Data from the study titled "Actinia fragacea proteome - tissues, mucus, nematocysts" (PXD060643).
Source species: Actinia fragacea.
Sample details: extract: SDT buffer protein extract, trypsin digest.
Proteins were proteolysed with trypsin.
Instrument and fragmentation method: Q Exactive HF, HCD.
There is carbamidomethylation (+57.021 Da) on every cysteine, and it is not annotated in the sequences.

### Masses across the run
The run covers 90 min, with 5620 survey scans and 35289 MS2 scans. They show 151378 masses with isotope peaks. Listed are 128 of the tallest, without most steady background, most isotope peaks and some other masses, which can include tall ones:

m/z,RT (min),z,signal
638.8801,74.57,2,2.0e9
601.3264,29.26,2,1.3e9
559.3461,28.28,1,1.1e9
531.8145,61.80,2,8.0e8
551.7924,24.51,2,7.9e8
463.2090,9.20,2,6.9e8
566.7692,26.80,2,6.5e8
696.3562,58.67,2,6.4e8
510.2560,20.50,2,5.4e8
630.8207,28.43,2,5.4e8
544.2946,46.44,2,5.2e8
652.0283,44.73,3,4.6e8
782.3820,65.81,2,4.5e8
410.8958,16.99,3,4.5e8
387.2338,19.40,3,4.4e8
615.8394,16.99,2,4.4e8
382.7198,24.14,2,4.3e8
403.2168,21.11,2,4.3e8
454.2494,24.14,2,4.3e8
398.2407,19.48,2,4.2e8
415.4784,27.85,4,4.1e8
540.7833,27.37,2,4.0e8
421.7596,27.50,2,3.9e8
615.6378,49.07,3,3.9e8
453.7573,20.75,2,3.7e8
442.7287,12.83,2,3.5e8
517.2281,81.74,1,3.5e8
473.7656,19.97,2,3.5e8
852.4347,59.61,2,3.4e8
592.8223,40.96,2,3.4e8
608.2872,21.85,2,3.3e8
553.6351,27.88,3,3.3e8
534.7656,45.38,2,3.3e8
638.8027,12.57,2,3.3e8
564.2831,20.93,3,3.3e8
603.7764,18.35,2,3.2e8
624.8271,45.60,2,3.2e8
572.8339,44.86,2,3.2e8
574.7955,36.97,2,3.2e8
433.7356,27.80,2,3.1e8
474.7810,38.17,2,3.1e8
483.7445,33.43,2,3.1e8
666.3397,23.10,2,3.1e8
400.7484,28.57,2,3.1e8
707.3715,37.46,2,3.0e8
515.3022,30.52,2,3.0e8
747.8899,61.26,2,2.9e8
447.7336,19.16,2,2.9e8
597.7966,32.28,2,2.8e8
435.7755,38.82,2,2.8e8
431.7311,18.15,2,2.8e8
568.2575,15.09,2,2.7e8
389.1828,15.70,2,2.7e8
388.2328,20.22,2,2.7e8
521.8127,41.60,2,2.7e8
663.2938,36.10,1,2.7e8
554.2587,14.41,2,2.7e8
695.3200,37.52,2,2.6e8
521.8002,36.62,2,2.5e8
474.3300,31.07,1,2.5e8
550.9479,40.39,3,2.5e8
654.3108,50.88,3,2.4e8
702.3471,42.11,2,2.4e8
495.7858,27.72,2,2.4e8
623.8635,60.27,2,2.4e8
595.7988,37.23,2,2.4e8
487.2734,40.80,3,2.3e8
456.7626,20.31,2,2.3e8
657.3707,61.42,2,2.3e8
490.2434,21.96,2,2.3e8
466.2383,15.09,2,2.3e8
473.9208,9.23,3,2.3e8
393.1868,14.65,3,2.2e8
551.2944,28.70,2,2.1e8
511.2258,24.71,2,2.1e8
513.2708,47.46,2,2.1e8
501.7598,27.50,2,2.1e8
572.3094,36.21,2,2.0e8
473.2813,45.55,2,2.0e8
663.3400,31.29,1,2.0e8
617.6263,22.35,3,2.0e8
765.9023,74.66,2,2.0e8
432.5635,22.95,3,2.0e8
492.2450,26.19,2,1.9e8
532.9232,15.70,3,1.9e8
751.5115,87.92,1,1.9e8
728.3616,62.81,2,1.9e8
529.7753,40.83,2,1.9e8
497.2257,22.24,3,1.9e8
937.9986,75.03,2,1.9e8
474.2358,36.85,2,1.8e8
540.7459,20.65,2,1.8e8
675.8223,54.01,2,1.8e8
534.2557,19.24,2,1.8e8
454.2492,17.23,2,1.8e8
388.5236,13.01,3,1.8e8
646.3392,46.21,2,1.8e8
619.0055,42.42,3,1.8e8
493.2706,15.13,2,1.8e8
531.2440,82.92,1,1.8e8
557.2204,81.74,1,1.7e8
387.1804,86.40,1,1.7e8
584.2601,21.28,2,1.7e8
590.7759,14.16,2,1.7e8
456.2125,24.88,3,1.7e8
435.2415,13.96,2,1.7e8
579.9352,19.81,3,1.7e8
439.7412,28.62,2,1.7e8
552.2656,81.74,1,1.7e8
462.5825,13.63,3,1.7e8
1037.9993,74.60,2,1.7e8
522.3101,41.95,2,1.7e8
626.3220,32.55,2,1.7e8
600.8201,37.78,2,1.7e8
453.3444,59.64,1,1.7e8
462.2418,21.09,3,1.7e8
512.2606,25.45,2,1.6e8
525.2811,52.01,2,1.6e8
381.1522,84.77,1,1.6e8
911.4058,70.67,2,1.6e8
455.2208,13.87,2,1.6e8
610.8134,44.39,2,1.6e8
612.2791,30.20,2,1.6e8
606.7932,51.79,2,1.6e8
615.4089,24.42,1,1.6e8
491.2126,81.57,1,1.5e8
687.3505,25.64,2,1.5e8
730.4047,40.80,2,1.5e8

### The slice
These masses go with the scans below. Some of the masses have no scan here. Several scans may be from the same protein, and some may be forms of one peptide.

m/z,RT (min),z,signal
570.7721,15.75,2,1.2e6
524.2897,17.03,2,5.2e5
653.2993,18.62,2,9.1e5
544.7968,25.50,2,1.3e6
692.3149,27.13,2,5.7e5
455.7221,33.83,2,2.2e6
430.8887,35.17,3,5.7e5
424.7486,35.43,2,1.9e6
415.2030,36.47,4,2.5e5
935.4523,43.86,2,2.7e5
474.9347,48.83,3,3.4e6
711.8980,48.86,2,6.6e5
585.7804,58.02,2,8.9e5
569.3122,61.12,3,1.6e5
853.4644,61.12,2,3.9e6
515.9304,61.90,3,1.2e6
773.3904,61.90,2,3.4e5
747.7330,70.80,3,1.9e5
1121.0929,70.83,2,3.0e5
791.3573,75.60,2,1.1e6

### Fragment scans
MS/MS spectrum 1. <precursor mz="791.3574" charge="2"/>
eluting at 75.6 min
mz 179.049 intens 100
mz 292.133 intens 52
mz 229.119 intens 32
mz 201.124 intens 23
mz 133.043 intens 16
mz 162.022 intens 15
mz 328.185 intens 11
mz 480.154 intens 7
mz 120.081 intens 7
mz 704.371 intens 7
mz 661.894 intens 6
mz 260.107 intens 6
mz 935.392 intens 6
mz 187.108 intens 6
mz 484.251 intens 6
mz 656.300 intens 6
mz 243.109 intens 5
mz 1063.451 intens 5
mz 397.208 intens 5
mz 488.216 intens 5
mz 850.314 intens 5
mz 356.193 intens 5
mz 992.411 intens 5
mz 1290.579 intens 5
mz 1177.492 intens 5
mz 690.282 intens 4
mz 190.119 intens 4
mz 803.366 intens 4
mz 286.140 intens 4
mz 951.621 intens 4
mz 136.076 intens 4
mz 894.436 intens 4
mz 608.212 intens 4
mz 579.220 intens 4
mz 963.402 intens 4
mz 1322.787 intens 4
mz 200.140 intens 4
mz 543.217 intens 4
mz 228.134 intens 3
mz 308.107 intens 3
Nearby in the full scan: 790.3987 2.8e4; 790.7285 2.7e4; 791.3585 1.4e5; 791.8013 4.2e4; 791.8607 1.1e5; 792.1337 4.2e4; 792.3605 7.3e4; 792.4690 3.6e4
First choice: DIVCFGDGAGANILC
Confidence: firm
Lower-ranked matches: nothing close
Protein: Uncharacterized protein ZK1073.1-like (LOC116302426, A0A6P8IKT5, Actinia tenebrosa)
Peaks accounted for: {"179.05": "y1", "292.13": "y2", "229.12": "b2", "328.19": "b3", "488.22": "b4", "935.39": "b9", "992.41": "b10", "1063.45": "b11", "1177.49": "b12", "1290.58": "b13", "201.12": "a2", "200.14": "int. NI-CO", "228.13": "int. NI", "243.11": "int. GAN", "260.11": "int. VC", "308.11": "int. CF", "356.19": "int. GANI", "480.15": "int. CFGD", "120.08": "Imm-F", "133.04": "Imm-C(cam)"}

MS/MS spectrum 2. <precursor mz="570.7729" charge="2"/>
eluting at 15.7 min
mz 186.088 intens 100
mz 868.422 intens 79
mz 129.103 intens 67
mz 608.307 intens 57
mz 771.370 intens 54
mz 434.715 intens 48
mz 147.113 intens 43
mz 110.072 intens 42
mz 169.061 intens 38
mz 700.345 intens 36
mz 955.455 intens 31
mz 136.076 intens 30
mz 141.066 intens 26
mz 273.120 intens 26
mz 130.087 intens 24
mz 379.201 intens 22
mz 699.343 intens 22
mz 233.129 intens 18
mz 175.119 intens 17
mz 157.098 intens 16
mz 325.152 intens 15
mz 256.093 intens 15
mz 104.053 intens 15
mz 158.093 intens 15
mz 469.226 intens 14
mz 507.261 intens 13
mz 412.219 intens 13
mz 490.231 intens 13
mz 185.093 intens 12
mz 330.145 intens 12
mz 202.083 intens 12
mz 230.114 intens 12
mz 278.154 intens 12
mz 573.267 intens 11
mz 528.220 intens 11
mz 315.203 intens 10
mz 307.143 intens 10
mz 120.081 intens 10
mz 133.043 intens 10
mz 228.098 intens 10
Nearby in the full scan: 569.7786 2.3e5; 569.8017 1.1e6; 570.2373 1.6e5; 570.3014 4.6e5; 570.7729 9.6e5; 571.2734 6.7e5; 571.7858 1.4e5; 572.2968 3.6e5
First choice: ANSPYTQTMK
Confidence: firm
Lower-ranked matches: nothing close
Protein: Di-N-acetylchitobiase (LOC116293825, A0A6P8HN95, Actinia tenebrosa)
Peaks accounted for: {"147.11": "y1", "278.15": "y2", "379.20": "y3", "507.26": "y4", "608.31": "y5", "771.37": "y6", "868.42": "y7", "434.72": "y7²⁺", "955.46": "y8", "186.09": "b2", "273.12": "b3", "129.10": "y1-H2O", "130.09": "y1-NH3", "490.23": "y4-NH3", "469.23": "y8-H2O²⁺", "169.06": "b2-NH3", "256.09": "b3-NH3", "158.09": "a2", "157.10": "int. SP-CO", "185.09": "int. SP", "202.08": "int. NS", "230.11": "int. TQ", "104.05": "Imm-M", "136.08": "Imm-Y"}

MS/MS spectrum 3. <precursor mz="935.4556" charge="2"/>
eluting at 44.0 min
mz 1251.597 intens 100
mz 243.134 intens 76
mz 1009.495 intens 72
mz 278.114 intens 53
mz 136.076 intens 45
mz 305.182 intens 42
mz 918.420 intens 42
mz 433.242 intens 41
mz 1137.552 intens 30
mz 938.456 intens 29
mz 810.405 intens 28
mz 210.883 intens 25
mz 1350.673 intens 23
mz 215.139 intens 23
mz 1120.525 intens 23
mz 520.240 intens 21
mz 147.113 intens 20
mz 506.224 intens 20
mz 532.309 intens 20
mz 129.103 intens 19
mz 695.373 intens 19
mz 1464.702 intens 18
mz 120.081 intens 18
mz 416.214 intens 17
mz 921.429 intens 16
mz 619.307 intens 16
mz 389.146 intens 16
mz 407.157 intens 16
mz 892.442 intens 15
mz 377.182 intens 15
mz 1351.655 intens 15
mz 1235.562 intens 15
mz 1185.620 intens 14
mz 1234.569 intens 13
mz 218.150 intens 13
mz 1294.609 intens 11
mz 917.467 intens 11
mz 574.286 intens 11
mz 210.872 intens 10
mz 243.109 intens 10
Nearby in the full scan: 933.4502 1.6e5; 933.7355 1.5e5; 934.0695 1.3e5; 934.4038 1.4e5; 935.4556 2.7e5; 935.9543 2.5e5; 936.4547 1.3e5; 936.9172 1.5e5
First choice: IEYNVNQAQDYVQSAK
Confidence: firm
Lower-ranked matches: nothing close
Protein: Syntaxin-like (LOC116289674, A0A6P8HA79, Actinia tenebrosa)
Peaks accounted for: {"147.11": "y1", "218.15": "y2", "305.18": "y3", "433.24": "y4", "532.31": "y5", "695.37": "y6", "810.41": "y7", "938.46": "y8", "1009.50": "y9", "1137.55": "y10", "1251.60": "y11", "1350.67": "y12", "1464.70": "y13", "243.13": "b2", "520.24": "b4", "619.31": "b5", "129.10": "y1-H2O", "416.21": "y4-NH3", "921.43": "y8-NH3", "1120.53": "y10-NH3", "1234.57": "y11-NH3", "215.14": "a2", "243.11": "int. NQ", "278.11": "int. YN", "377.18": "int. YNV", "389.15": "int. EYN-H2O", "407.16": "int. EYN", "506.22": "int. EYNV", "136.08": "Imm-Y", "1235.56": "y11-NH3 isotope"}

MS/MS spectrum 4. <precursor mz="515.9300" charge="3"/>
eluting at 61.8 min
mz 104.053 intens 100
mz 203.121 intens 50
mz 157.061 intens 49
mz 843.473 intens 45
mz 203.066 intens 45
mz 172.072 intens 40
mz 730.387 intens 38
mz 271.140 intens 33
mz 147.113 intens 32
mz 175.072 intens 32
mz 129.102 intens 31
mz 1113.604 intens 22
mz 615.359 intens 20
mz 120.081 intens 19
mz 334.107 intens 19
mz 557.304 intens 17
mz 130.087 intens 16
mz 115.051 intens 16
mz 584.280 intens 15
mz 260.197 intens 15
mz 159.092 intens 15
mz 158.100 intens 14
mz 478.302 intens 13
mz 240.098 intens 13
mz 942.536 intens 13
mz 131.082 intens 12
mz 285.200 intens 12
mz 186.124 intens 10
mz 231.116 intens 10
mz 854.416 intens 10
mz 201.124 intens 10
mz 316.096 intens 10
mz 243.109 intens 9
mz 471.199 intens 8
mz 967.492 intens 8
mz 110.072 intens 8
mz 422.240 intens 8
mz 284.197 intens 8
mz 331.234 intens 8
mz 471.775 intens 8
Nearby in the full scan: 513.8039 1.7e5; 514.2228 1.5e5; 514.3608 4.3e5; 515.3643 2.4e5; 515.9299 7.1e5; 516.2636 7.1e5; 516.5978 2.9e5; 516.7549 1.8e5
First choice: SDMVGNVIDHFALK
Confidence: firm
Lower-ranked matches: nothing close
Protein: Uncharacterized protein ZK1073.1-like (LOC116302426, A0A6P8IKT5, Actinia tenebrosa)
Peaks accounted for: {"147.11": "y1", "260.20": "y2", "331.23": "y3", "478.30": "y4", "615.36": "y5", "730.39": "y6", "843.47": "y7", "422.24": "y7²⁺", "942.54": "y8", "471.78": "y8²⁺", "1113.60": "y10", "557.30": "y10²⁺", "203.07": "b2", "334.11": "b3", "129.10": "y1-H2O", "130.09": "y1-NH3", "316.10": "b3-H2O", "175.07": "a2", "172.07": "int. GN", "203.12": "int. MV-CO", "231.12": "int. MV", "271.14": "int. VGN", "471.20": "int. DHFA", "104.05": "Imm-M", "110.07": "Imm-H", "120.08": "Imm-F"}

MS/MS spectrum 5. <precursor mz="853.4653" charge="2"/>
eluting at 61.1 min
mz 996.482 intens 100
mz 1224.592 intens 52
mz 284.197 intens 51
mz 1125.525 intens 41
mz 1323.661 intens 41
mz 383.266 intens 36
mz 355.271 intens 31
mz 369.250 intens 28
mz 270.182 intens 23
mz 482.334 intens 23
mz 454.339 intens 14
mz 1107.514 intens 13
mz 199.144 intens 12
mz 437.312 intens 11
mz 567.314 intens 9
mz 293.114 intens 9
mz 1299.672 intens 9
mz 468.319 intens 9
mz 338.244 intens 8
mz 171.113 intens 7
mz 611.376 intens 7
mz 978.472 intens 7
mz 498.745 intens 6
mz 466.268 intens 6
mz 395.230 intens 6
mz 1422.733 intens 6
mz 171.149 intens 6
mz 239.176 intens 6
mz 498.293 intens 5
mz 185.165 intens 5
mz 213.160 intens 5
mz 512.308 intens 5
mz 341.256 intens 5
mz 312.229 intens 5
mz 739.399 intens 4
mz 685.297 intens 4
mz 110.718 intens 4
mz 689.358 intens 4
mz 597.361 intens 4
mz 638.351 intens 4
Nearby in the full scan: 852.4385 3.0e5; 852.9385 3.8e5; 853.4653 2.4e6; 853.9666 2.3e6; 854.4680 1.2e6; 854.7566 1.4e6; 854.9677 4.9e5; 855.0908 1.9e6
First choice: LGLVVVEPCTATATFK
Confidence: firm
Lower-ranked matches: nothing close
Protein: Uncharacterized protein ZK1073.1-like (LOC116302426, A0A6P8IKT5, Actinia tenebrosa)
Peaks accounted for: {"395.23": "y3", "466.27": "y4", "567.31": "y5", "638.35": "y6", "739.40": "y7", "996.48": "y9", "498.75": "y9²⁺", "1125.53": "y10", "1224.59": "y11", "1323.66": "y12", "1422.73": "y13", "171.11": "b2", "284.20": "b3", "383.27": "b4", "482.33": "b5", "978.47": "y9-H2O", "1107.51": "y10-H2O", "355.27": "a4", "454.34": "a5", "171.15": "int. VV-CO", "185.17": "int. LV-CO", "199.14": "int. VV", "213.16": "int. LV", "270.18": "int. GLV", "312.23": "int. LVV", "369.25": "int. GLVV"}

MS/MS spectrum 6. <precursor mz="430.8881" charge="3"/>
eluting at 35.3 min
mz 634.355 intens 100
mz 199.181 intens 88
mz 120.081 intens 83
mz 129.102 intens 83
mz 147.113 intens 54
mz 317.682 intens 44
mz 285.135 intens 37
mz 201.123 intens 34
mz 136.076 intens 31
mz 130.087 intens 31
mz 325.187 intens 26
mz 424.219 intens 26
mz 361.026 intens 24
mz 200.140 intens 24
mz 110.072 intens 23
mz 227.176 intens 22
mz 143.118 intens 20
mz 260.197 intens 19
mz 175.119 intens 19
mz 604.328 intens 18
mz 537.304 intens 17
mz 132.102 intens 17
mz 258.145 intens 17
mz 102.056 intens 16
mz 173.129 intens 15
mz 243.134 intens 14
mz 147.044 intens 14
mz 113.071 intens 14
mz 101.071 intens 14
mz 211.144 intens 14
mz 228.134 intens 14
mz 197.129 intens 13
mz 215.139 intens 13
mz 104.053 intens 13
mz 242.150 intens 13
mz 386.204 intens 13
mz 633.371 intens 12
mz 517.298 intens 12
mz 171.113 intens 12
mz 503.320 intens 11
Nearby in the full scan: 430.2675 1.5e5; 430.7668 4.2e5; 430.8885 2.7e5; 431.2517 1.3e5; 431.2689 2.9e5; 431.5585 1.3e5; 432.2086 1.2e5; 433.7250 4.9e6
First choice: FHFGTPSLEQK
Confidence: good
Lower-ranked matches: nothing close
Protein: Xaa-Pro aminopeptidase 1-like (LOC116306636, A0A6P8J514, Actinia tenebrosa)
Peaks accounted for: {"147.11": "y1", "517.30": "y4", "604.33": "y5", "285.14": "b2", "129.10": "y1-H2O", "130.09": "y1-NH3", "258.15": "y2-NH3", "386.20": "y3-H2O", "101.07": "Imm-Q", "102.06": "Imm-E", "110.07": "Imm-H", "120.08": "Imm-F"}

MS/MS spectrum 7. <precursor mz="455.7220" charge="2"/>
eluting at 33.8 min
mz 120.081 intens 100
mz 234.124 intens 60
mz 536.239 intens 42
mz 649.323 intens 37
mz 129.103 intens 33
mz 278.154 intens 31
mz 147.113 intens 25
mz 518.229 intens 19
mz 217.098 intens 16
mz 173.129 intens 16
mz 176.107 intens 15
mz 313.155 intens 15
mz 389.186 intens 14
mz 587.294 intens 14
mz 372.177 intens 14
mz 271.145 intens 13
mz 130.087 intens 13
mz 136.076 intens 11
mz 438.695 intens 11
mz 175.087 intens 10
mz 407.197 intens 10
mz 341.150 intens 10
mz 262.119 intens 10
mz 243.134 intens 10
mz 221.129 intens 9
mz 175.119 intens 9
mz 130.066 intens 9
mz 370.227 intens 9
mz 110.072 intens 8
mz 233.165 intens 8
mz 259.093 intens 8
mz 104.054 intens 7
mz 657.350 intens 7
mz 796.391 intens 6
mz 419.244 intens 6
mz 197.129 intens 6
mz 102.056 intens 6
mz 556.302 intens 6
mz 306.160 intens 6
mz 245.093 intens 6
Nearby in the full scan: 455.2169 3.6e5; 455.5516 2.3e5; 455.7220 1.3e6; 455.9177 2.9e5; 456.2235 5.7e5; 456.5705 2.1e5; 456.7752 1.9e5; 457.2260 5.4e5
First choice: NFIEEMK
Confidence: firm
Lower-ranked matches: nothing close
Protein: Uncharacterized protein ZK1073.1-like (LOC116302426, A0A6P8IKT5, Actinia tenebrosa)
Peaks accounted for: {"147.11": "y1", "278.15": "y2", "407.20": "y3", "536.24": "y4", "649.32": "y5", "796.39": "y6", "262.12": "b2", "129.10": "y1-H2O", "130.09": "y1-NH3", "389.19": "y3-H2O", "518.23": "y4-H2O", "245.09": "b2-NH3", "234.12": "a2", "243.13": "int. IE", "259.09": "int. EE", "372.18": "int. IEE", "102.06": "Imm-E", "104.05": "Imm-M", "120.08": "Imm-F"}

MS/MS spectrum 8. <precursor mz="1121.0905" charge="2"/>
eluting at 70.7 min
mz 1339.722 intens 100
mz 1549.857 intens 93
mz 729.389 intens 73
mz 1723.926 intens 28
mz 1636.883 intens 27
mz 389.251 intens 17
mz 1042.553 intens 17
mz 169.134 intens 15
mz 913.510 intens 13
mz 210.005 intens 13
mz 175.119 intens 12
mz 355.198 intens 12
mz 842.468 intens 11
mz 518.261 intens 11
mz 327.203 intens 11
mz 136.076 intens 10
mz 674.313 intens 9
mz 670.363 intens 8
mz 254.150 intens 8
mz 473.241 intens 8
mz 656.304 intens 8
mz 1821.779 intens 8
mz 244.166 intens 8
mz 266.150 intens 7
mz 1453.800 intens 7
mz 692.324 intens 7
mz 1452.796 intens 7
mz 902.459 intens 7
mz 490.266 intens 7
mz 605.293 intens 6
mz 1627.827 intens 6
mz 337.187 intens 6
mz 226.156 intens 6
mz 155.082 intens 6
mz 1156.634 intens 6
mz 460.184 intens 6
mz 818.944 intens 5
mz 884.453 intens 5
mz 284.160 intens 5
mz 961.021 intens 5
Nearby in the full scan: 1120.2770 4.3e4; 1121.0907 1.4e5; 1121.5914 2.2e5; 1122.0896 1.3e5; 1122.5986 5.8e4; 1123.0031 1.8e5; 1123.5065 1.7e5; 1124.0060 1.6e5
First choice: YTGPVSSPLPSLEALPQDTLR
Confidence: firm
Lower-ranked matches: nothing close
Protein: Glypican-6-like (LOC116286808, A0A6P8H9T8, Actinia tenebrosa)
Peaks accounted for: {"175.12": "y1", "389.25": "y3", "729.39": "y6", "842.47": "y7", "913.51": "y8", "1042.55": "y9", "1339.72": "y12", "670.36": "y12²⁺", "1452.80": "y13", "1549.86": "y14", "1636.88": "y15", "818.94": "y15²⁺", "1723.93": "y16", "518.26": "b5", "605.29": "b6", "692.32": "b7", "902.46": "b9", "674.31": "b7-H2O", "884.45": "b9-H2O", "490.27": "a5", "155.08": "int. GP", "254.15": "int. GPV", "266.15": "int. PVS-H2O", "284.16": "int. PVS", "355.20": "int. TGPV", "136.08": "Imm-Y", "1453.80": "y13 isotope"}

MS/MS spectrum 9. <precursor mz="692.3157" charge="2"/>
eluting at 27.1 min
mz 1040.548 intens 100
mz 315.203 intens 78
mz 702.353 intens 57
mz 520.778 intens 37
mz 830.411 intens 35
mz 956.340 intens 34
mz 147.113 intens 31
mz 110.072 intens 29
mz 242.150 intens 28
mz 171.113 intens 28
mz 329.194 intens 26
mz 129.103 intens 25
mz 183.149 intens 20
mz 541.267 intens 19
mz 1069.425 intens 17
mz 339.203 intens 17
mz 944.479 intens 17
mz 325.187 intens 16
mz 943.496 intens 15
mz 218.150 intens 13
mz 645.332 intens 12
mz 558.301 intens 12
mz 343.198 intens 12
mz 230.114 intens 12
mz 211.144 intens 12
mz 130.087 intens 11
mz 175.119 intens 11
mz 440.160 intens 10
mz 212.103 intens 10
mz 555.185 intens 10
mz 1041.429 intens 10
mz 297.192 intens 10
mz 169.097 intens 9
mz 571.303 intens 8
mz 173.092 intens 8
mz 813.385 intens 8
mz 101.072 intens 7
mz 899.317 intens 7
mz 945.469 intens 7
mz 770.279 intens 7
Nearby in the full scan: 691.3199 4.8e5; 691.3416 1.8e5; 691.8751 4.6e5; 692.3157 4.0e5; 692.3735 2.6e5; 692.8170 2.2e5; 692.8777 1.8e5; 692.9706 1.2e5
First choice: (ac)-MEHDNTEGLPAK
Confidence: firm
Lower-ranked matches: nothing close
Protein: Receptor expression-enhancing protein (LOC116307496, A0A6P8J251, Actinia tenebrosa)
Peaks accounted for: {"147.11": "y1", "218.15": "y2", "315.20": "y3", "944.48": "y9", "541.27": "y10²⁺", "440.16": "b3", "555.19": "b4", "770.28": "b6", "899.32": "b7", "956.34": "b8", "1069.43": "b9", "129.10": "y1-H2O", "130.09": "y1-NH3", "297.19": "y3-H2O", "1041.43": "a9", "339.20": "int. GLPA", "110.07": "Imm-H"}

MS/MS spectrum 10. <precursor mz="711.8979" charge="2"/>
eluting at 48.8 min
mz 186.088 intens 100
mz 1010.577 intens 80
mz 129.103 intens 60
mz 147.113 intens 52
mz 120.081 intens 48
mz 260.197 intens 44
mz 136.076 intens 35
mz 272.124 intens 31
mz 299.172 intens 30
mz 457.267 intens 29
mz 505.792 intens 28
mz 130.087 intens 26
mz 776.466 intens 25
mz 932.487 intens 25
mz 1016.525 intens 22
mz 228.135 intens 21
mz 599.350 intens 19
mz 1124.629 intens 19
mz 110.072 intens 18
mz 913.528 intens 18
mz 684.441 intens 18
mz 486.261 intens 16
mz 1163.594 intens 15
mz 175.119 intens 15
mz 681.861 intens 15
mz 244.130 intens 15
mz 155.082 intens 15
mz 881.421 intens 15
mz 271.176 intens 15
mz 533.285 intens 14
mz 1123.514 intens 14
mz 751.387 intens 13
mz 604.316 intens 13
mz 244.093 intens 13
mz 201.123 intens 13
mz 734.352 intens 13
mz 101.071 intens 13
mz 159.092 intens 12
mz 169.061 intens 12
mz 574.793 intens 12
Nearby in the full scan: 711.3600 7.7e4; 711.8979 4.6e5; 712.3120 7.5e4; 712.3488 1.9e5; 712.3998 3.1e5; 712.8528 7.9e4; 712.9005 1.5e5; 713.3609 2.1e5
First choice: ANINPHNLAAFLK
Confidence: firm
Lower-ranked matches: nothing close
Protein: Uncharacterized protein ZK1073.1-like (LOC116302426, A0A6P8IKT5, Actinia tenebrosa)
Peaks accounted for: {"147.11": "y1", "260.20": "y2", "776.47": "y7", "913.53": "y8", "457.27": "y8²⁺", "1010.58": "y9", "505.79": "y9²⁺", "1124.63": "y10", "186.09": "b2", "299.17": "b3", "1016.53": "b10", "1163.59": "b11", "129.10": "y1-H2O", "130.09": "y1-NH3", "169.06": "b2-NH3", "271.18": "a3", "228.14": "int. NI", "533.29": "int. PHNLA", "604.32": "int. PHNLAA", "110.07": "Imm-H", "120.08": "Imm-F"}

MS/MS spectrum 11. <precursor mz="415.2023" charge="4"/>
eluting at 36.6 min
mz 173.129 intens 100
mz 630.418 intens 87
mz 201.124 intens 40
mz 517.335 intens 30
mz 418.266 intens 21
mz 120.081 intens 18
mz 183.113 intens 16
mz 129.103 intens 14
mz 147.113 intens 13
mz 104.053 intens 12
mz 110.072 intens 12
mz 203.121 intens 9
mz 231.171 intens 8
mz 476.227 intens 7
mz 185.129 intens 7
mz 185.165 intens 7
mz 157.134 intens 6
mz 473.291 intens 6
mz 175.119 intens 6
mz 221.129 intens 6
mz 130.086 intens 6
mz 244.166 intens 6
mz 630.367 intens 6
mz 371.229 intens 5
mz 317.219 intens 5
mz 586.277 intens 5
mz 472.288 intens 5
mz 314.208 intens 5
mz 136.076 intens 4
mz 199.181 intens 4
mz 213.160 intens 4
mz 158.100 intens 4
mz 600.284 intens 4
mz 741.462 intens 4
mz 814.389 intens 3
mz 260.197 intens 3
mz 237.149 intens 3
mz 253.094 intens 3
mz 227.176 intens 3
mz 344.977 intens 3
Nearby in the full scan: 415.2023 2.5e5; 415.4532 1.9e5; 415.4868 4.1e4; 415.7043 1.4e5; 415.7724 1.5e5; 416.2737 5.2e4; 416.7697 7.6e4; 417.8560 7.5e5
First choice: EVMVTFHDIGMNHK
Confidence: good
Lower-ranked matches: nothing close
Protein: Uncharacterized protein ZK1073.1-like (LOC116302426, A0A6P8IKT5, Actinia tenebrosa)
Peaks accounted for: {"147.11": "y1", "586.28": "y5", "814.39": "y7", "476.23": "y8²⁺", "600.28": "y10²⁺", "129.10": "y1-H2O", "130.09": "y1-NH3", "201.12": "a2", "104.05": "Imm-M", "110.07": "Imm-H", "120.08": "Imm-F"}

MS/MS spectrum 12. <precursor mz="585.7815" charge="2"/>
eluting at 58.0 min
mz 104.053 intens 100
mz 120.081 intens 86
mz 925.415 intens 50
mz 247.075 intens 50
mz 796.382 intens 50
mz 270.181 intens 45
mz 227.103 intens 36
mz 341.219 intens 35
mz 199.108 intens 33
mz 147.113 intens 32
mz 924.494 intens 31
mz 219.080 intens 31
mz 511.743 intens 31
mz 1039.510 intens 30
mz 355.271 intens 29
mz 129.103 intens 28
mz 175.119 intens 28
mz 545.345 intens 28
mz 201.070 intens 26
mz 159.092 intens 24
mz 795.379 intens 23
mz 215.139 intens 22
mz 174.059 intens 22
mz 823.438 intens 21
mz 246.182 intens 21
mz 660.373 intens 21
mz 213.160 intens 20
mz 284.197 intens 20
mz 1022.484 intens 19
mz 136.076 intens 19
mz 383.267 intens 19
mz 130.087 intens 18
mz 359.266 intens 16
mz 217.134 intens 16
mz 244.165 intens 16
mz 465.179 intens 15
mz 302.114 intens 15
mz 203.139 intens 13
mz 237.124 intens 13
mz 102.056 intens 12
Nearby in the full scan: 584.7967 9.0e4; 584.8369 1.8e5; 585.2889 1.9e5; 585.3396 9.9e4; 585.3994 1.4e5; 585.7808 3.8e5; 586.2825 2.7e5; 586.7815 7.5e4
First choice: MDTYDWLVK
Confidence: firm
Lower-ranked matches: nothing close
Protein: Xaa-Pro aminopeptidase 1-like (LOC116306636, A0A6P8J514, Actinia tenebrosa)
Peaks accounted for: {"147.11": "y1", "246.18": "y2", "359.27": "y3", "545.35": "y4", "660.37": "y5", "823.44": "y6", "1039.51": "y8", "247.08": "b2", "129.10": "y1-H2O", "130.09": "y1-NH3", "1022.48": "y8-NH3", "511.74": "y8-NH3²⁺", "219.08": "a2", "213.16": "int. LV", "302.11": "int. DW", "465.18": "int. YDW", "104.05": "Imm-M", "136.08": "Imm-Y", "159.09": "Imm-W"}

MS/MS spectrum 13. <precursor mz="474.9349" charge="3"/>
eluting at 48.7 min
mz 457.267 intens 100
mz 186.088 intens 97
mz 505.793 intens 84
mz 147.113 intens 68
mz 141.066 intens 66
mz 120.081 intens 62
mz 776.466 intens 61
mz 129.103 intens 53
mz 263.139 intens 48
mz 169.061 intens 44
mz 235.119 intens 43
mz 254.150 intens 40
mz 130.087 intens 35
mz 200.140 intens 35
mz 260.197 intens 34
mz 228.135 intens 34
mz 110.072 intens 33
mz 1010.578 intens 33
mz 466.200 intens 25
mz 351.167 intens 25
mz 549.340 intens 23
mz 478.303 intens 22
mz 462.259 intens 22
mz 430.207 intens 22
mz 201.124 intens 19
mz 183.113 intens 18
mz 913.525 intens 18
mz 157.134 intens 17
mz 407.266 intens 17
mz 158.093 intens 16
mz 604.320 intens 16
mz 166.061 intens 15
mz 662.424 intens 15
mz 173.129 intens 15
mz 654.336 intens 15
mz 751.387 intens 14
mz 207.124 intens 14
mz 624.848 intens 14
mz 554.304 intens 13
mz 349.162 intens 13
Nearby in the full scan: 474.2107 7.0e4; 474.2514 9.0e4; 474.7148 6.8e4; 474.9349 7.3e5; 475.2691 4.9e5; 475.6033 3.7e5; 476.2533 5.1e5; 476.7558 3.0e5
The same neutral mass as scan 10, in a different charge state and at about the same time. Shared peaks include scan 10's b2, y1, y2, y7, y8, y8²⁺, y9 and y9²⁺.
First choice: ANINPHNLAAFLK
Confidence: firm
Lower-ranked matches: nothing close
Protein: Uncharacterized protein ZK1073.1-like (LOC116302426, A0A6P8IKT5, Actinia tenebrosa)
Peaks accounted for: {"147.11": "y1", "260.20": "y2", "407.27": "y3", "478.30": "y4", "549.34": "y5", "662.42": "y6", "776.47": "y7", "913.53": "y8", "457.27": "y8²⁺", "1010.58": "y9", "505.79": "y9²⁺", "186.09": "b2", "129.10": "y1-H2O", "130.09": "y1-NH3", "554.30": "y10-NH3²⁺", "169.06": "b2-NH3", "158.09": "a2", "200.14": "int. NI-CO", "207.12": "int. PH-CO", "228.14": "int. NI", "235.12": "int. PH", "349.16": "int. NPH", "604.32": "int. PHNLAA", "110.07": "Imm-H", "120.08": "Imm-F"}

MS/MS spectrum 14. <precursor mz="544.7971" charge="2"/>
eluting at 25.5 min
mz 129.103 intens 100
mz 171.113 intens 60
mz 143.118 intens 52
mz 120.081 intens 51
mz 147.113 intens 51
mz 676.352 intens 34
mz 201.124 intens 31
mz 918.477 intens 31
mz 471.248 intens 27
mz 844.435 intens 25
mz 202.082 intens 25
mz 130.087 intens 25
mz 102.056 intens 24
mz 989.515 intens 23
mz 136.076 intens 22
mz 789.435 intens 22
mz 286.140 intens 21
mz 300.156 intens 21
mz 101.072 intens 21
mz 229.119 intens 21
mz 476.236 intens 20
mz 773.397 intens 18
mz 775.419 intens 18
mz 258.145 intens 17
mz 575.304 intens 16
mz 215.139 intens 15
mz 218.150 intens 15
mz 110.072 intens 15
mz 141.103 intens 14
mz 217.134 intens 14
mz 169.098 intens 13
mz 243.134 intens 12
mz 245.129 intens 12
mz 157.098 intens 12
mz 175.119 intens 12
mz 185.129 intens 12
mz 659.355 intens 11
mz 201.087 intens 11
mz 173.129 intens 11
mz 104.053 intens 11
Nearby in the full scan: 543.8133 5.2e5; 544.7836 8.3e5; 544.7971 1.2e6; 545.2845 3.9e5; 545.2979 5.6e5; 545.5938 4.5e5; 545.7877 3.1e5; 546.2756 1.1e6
First choice: VAELTVEEAK
Confidence: firm
Lower-ranked matches: nothing close
Protein: Purple acid phosphatase (LOC116304904, A0A6P8IWZ3, Actinia tenebrosa)
Peaks accounted for: {"147.11": "y1", "218.15": "y2", "476.24": "y4", "575.30": "y5", "676.35": "y6", "789.44": "y7", "918.48": "y8", "989.52": "y9", "171.11": "b2", "300.16": "b3", "129.10": "y1-H2O", "130.09": "y1-NH3", "201.12": "y2-NH3", "143.12": "a2", "201.09": "int. AE", "215.14": "int. LT", "229.12": "int. VE", "243.13": "int. EL", "102.06": "Imm-E"}

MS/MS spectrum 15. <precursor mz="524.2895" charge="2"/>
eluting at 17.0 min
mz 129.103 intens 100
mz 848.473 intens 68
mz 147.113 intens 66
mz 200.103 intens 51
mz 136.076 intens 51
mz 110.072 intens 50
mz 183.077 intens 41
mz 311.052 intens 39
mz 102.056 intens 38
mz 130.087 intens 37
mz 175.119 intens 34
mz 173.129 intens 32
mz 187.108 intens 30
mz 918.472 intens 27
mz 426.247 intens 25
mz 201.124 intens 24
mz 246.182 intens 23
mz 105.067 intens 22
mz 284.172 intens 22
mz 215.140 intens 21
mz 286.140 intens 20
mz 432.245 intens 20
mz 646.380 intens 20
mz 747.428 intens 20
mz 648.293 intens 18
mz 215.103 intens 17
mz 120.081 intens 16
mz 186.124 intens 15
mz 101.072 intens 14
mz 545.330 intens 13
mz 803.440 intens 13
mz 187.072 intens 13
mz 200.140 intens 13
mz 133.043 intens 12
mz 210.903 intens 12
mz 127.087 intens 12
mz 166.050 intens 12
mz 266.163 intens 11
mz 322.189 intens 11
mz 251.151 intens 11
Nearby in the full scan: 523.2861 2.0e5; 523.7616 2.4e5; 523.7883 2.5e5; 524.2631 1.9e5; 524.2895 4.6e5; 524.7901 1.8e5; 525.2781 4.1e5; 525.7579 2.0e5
First choice: AQTTTLGEVK
Confidence: firm
Lower-ranked matches: nothing close
Protein: Stonin-2-like (LOC116300075, A0A6P8I817, Actinia tenebrosa)
Peaks accounted for: {"147.11": "y1", "246.18": "y2", "432.25": "y4", "545.33": "y5", "646.38": "y6", "747.43": "y7", "848.47": "y8", "200.10": "b2", "129.10": "y1-H2O", "130.09": "y1-NH3", "183.08": "b2-NH3", "286.14": "int. GEV", "101.07": "Imm-Q", "102.06": "Imm-E"}

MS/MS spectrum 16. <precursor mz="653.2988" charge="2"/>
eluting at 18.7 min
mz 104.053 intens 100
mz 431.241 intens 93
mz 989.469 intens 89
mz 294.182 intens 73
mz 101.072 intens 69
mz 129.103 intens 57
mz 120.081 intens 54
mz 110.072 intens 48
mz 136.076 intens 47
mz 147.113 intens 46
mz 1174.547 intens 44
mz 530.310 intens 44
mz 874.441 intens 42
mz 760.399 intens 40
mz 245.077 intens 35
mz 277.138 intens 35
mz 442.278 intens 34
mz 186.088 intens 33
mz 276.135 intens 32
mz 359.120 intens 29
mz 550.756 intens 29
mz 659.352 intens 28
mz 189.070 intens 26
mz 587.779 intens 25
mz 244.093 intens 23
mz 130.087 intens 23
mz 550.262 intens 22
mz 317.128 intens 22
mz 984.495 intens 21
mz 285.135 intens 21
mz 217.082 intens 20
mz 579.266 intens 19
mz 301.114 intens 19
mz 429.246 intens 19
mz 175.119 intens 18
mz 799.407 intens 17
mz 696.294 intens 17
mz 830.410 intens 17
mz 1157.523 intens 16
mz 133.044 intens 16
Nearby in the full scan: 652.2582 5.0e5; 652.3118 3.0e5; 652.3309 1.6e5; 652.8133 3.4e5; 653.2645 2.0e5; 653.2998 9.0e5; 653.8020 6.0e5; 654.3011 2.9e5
First choice: MGQDNTEVHFK
Confidence: firm
Lower-ranked matches: nothing close
Protein: Small ubiquitin-related modifier (LOC116302933, A0A6P8IMG7, Actinia tenebrosa)
Peaks accounted for: {"147.11": "y1", "294.18": "y2", "431.24": "y3", "530.31": "y4", "659.35": "y5", "760.40": "y6", "874.44": "y7", "989.47": "y8", "1174.55": "y10", "587.78": "y10²⁺", "189.07": "b2", "317.13": "b3", "129.10": "y1-H2O", "130.09": "y1-NH3", "550.26": "y9-H2O²⁺", "550.76": "y9-NH3²⁺", "1157.52": "y10-NH3", "579.27": "y10-NH3²⁺", "186.09": "int. GQ", "244.09": "int. QD", "285.14": "int. HF", "301.11": "int. GQD", "101.07": "Imm-Q", "104.05": "Imm-M", "110.07": "Imm-H", "120.08": "Imm-F"}

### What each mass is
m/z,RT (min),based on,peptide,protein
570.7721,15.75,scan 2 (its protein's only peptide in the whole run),ANSPYTQTMK,Di-N-acetylchitobiase (A0A6P8HN95) (rests on one peptide)
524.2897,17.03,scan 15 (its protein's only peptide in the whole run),AQTTTLGEVK,Stonin-2-like (A0A6P8I817) (rests on one peptide)
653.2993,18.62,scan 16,MGQDNTEVHFK,Small ubiquitin-related modifier (A0A6P8IMG7)
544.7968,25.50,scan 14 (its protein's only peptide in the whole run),VAELTVEEAK,Purple acid phosphatase (A0A6P8IWZ3) (rests on one peptide)
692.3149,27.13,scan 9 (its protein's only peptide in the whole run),(ac)-MEHDNTEGLPAK,Receptor expression-enhancing protein (A0A6P8J251) (rests on one peptide)
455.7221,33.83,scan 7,NFIEEMK,Uncharacterized protein ZK1073.1-like (A0A6P8IKT5)
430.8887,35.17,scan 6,FHFGTPSLEQK,Xaa-Pro aminopeptidase 1-like (A0A6P8J514)
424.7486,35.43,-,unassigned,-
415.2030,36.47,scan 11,EVMVTFHDIGMNHK,Uncharacterized protein ZK1073.1-like (A0A6P8IKT5)
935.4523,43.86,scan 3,IEYNVNQAQDYVQSAK,Syntaxin-like (A0A6P8HA79)
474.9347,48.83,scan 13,ANINPHNLAAFLK,Uncharacterized protein ZK1073.1-like (A0A6P8IKT5)
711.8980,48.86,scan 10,ANINPHNLAAFLK,Uncharacterized protein ZK1073.1-like (A0A6P8IKT5)
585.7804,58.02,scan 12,MDTYDWLVK,Xaa-Pro aminopeptidase 1-like (A0A6P8J514)
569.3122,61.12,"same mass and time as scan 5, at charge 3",LGLVVVEPCTATATFK,Uncharacterized protein ZK1073.1-like (A0A6P8IKT5)
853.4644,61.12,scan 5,LGLVVVEPCTATATFK,Uncharacterized protein ZK1073.1-like (A0A6P8IKT5)
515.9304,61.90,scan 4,SDMVGNVIDHFALK,Uncharacterized protein ZK1073.1-like (A0A6P8IKT5)
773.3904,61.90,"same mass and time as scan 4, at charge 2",SDMVGNVIDHFALK,Uncharacterized protein ZK1073.1-like (A0A6P8IKT5)
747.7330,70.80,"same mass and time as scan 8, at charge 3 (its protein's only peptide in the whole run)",YTGPVSSPLPSLEALPQDTLR,Glypican-6-like (A0A6P8H9T8) (rests on one peptide)
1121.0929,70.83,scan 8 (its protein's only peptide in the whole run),YTGPVSSPLPSLEALPQDTLR,Glypican-6-like (A0A6P8H9T8) (rests on one peptide)
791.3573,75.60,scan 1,DIVCFGDGAGANILC,Uncharacterized protein ZK1073.1-like (A0A6P8IKT5)

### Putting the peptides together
- Scans 1, 4, 5, 7, 10, 11 and 13: 6 peptides of Uncharacterized protein ZK1073.1-like (LOC116302426, A0A6P8IKT5, Actinia tenebrosa). These scans cover residues 38-51, 100-128, 141-156 and 200-219 of its 334 residues.
- Scans 6 and 12: 2 peptides of Xaa-Pro aminopeptidase 1-like (LOC116306636, A0A6P8J514, Actinia tenebrosa). These scans cover residues 491-501 and 668-676 of its 709 residues.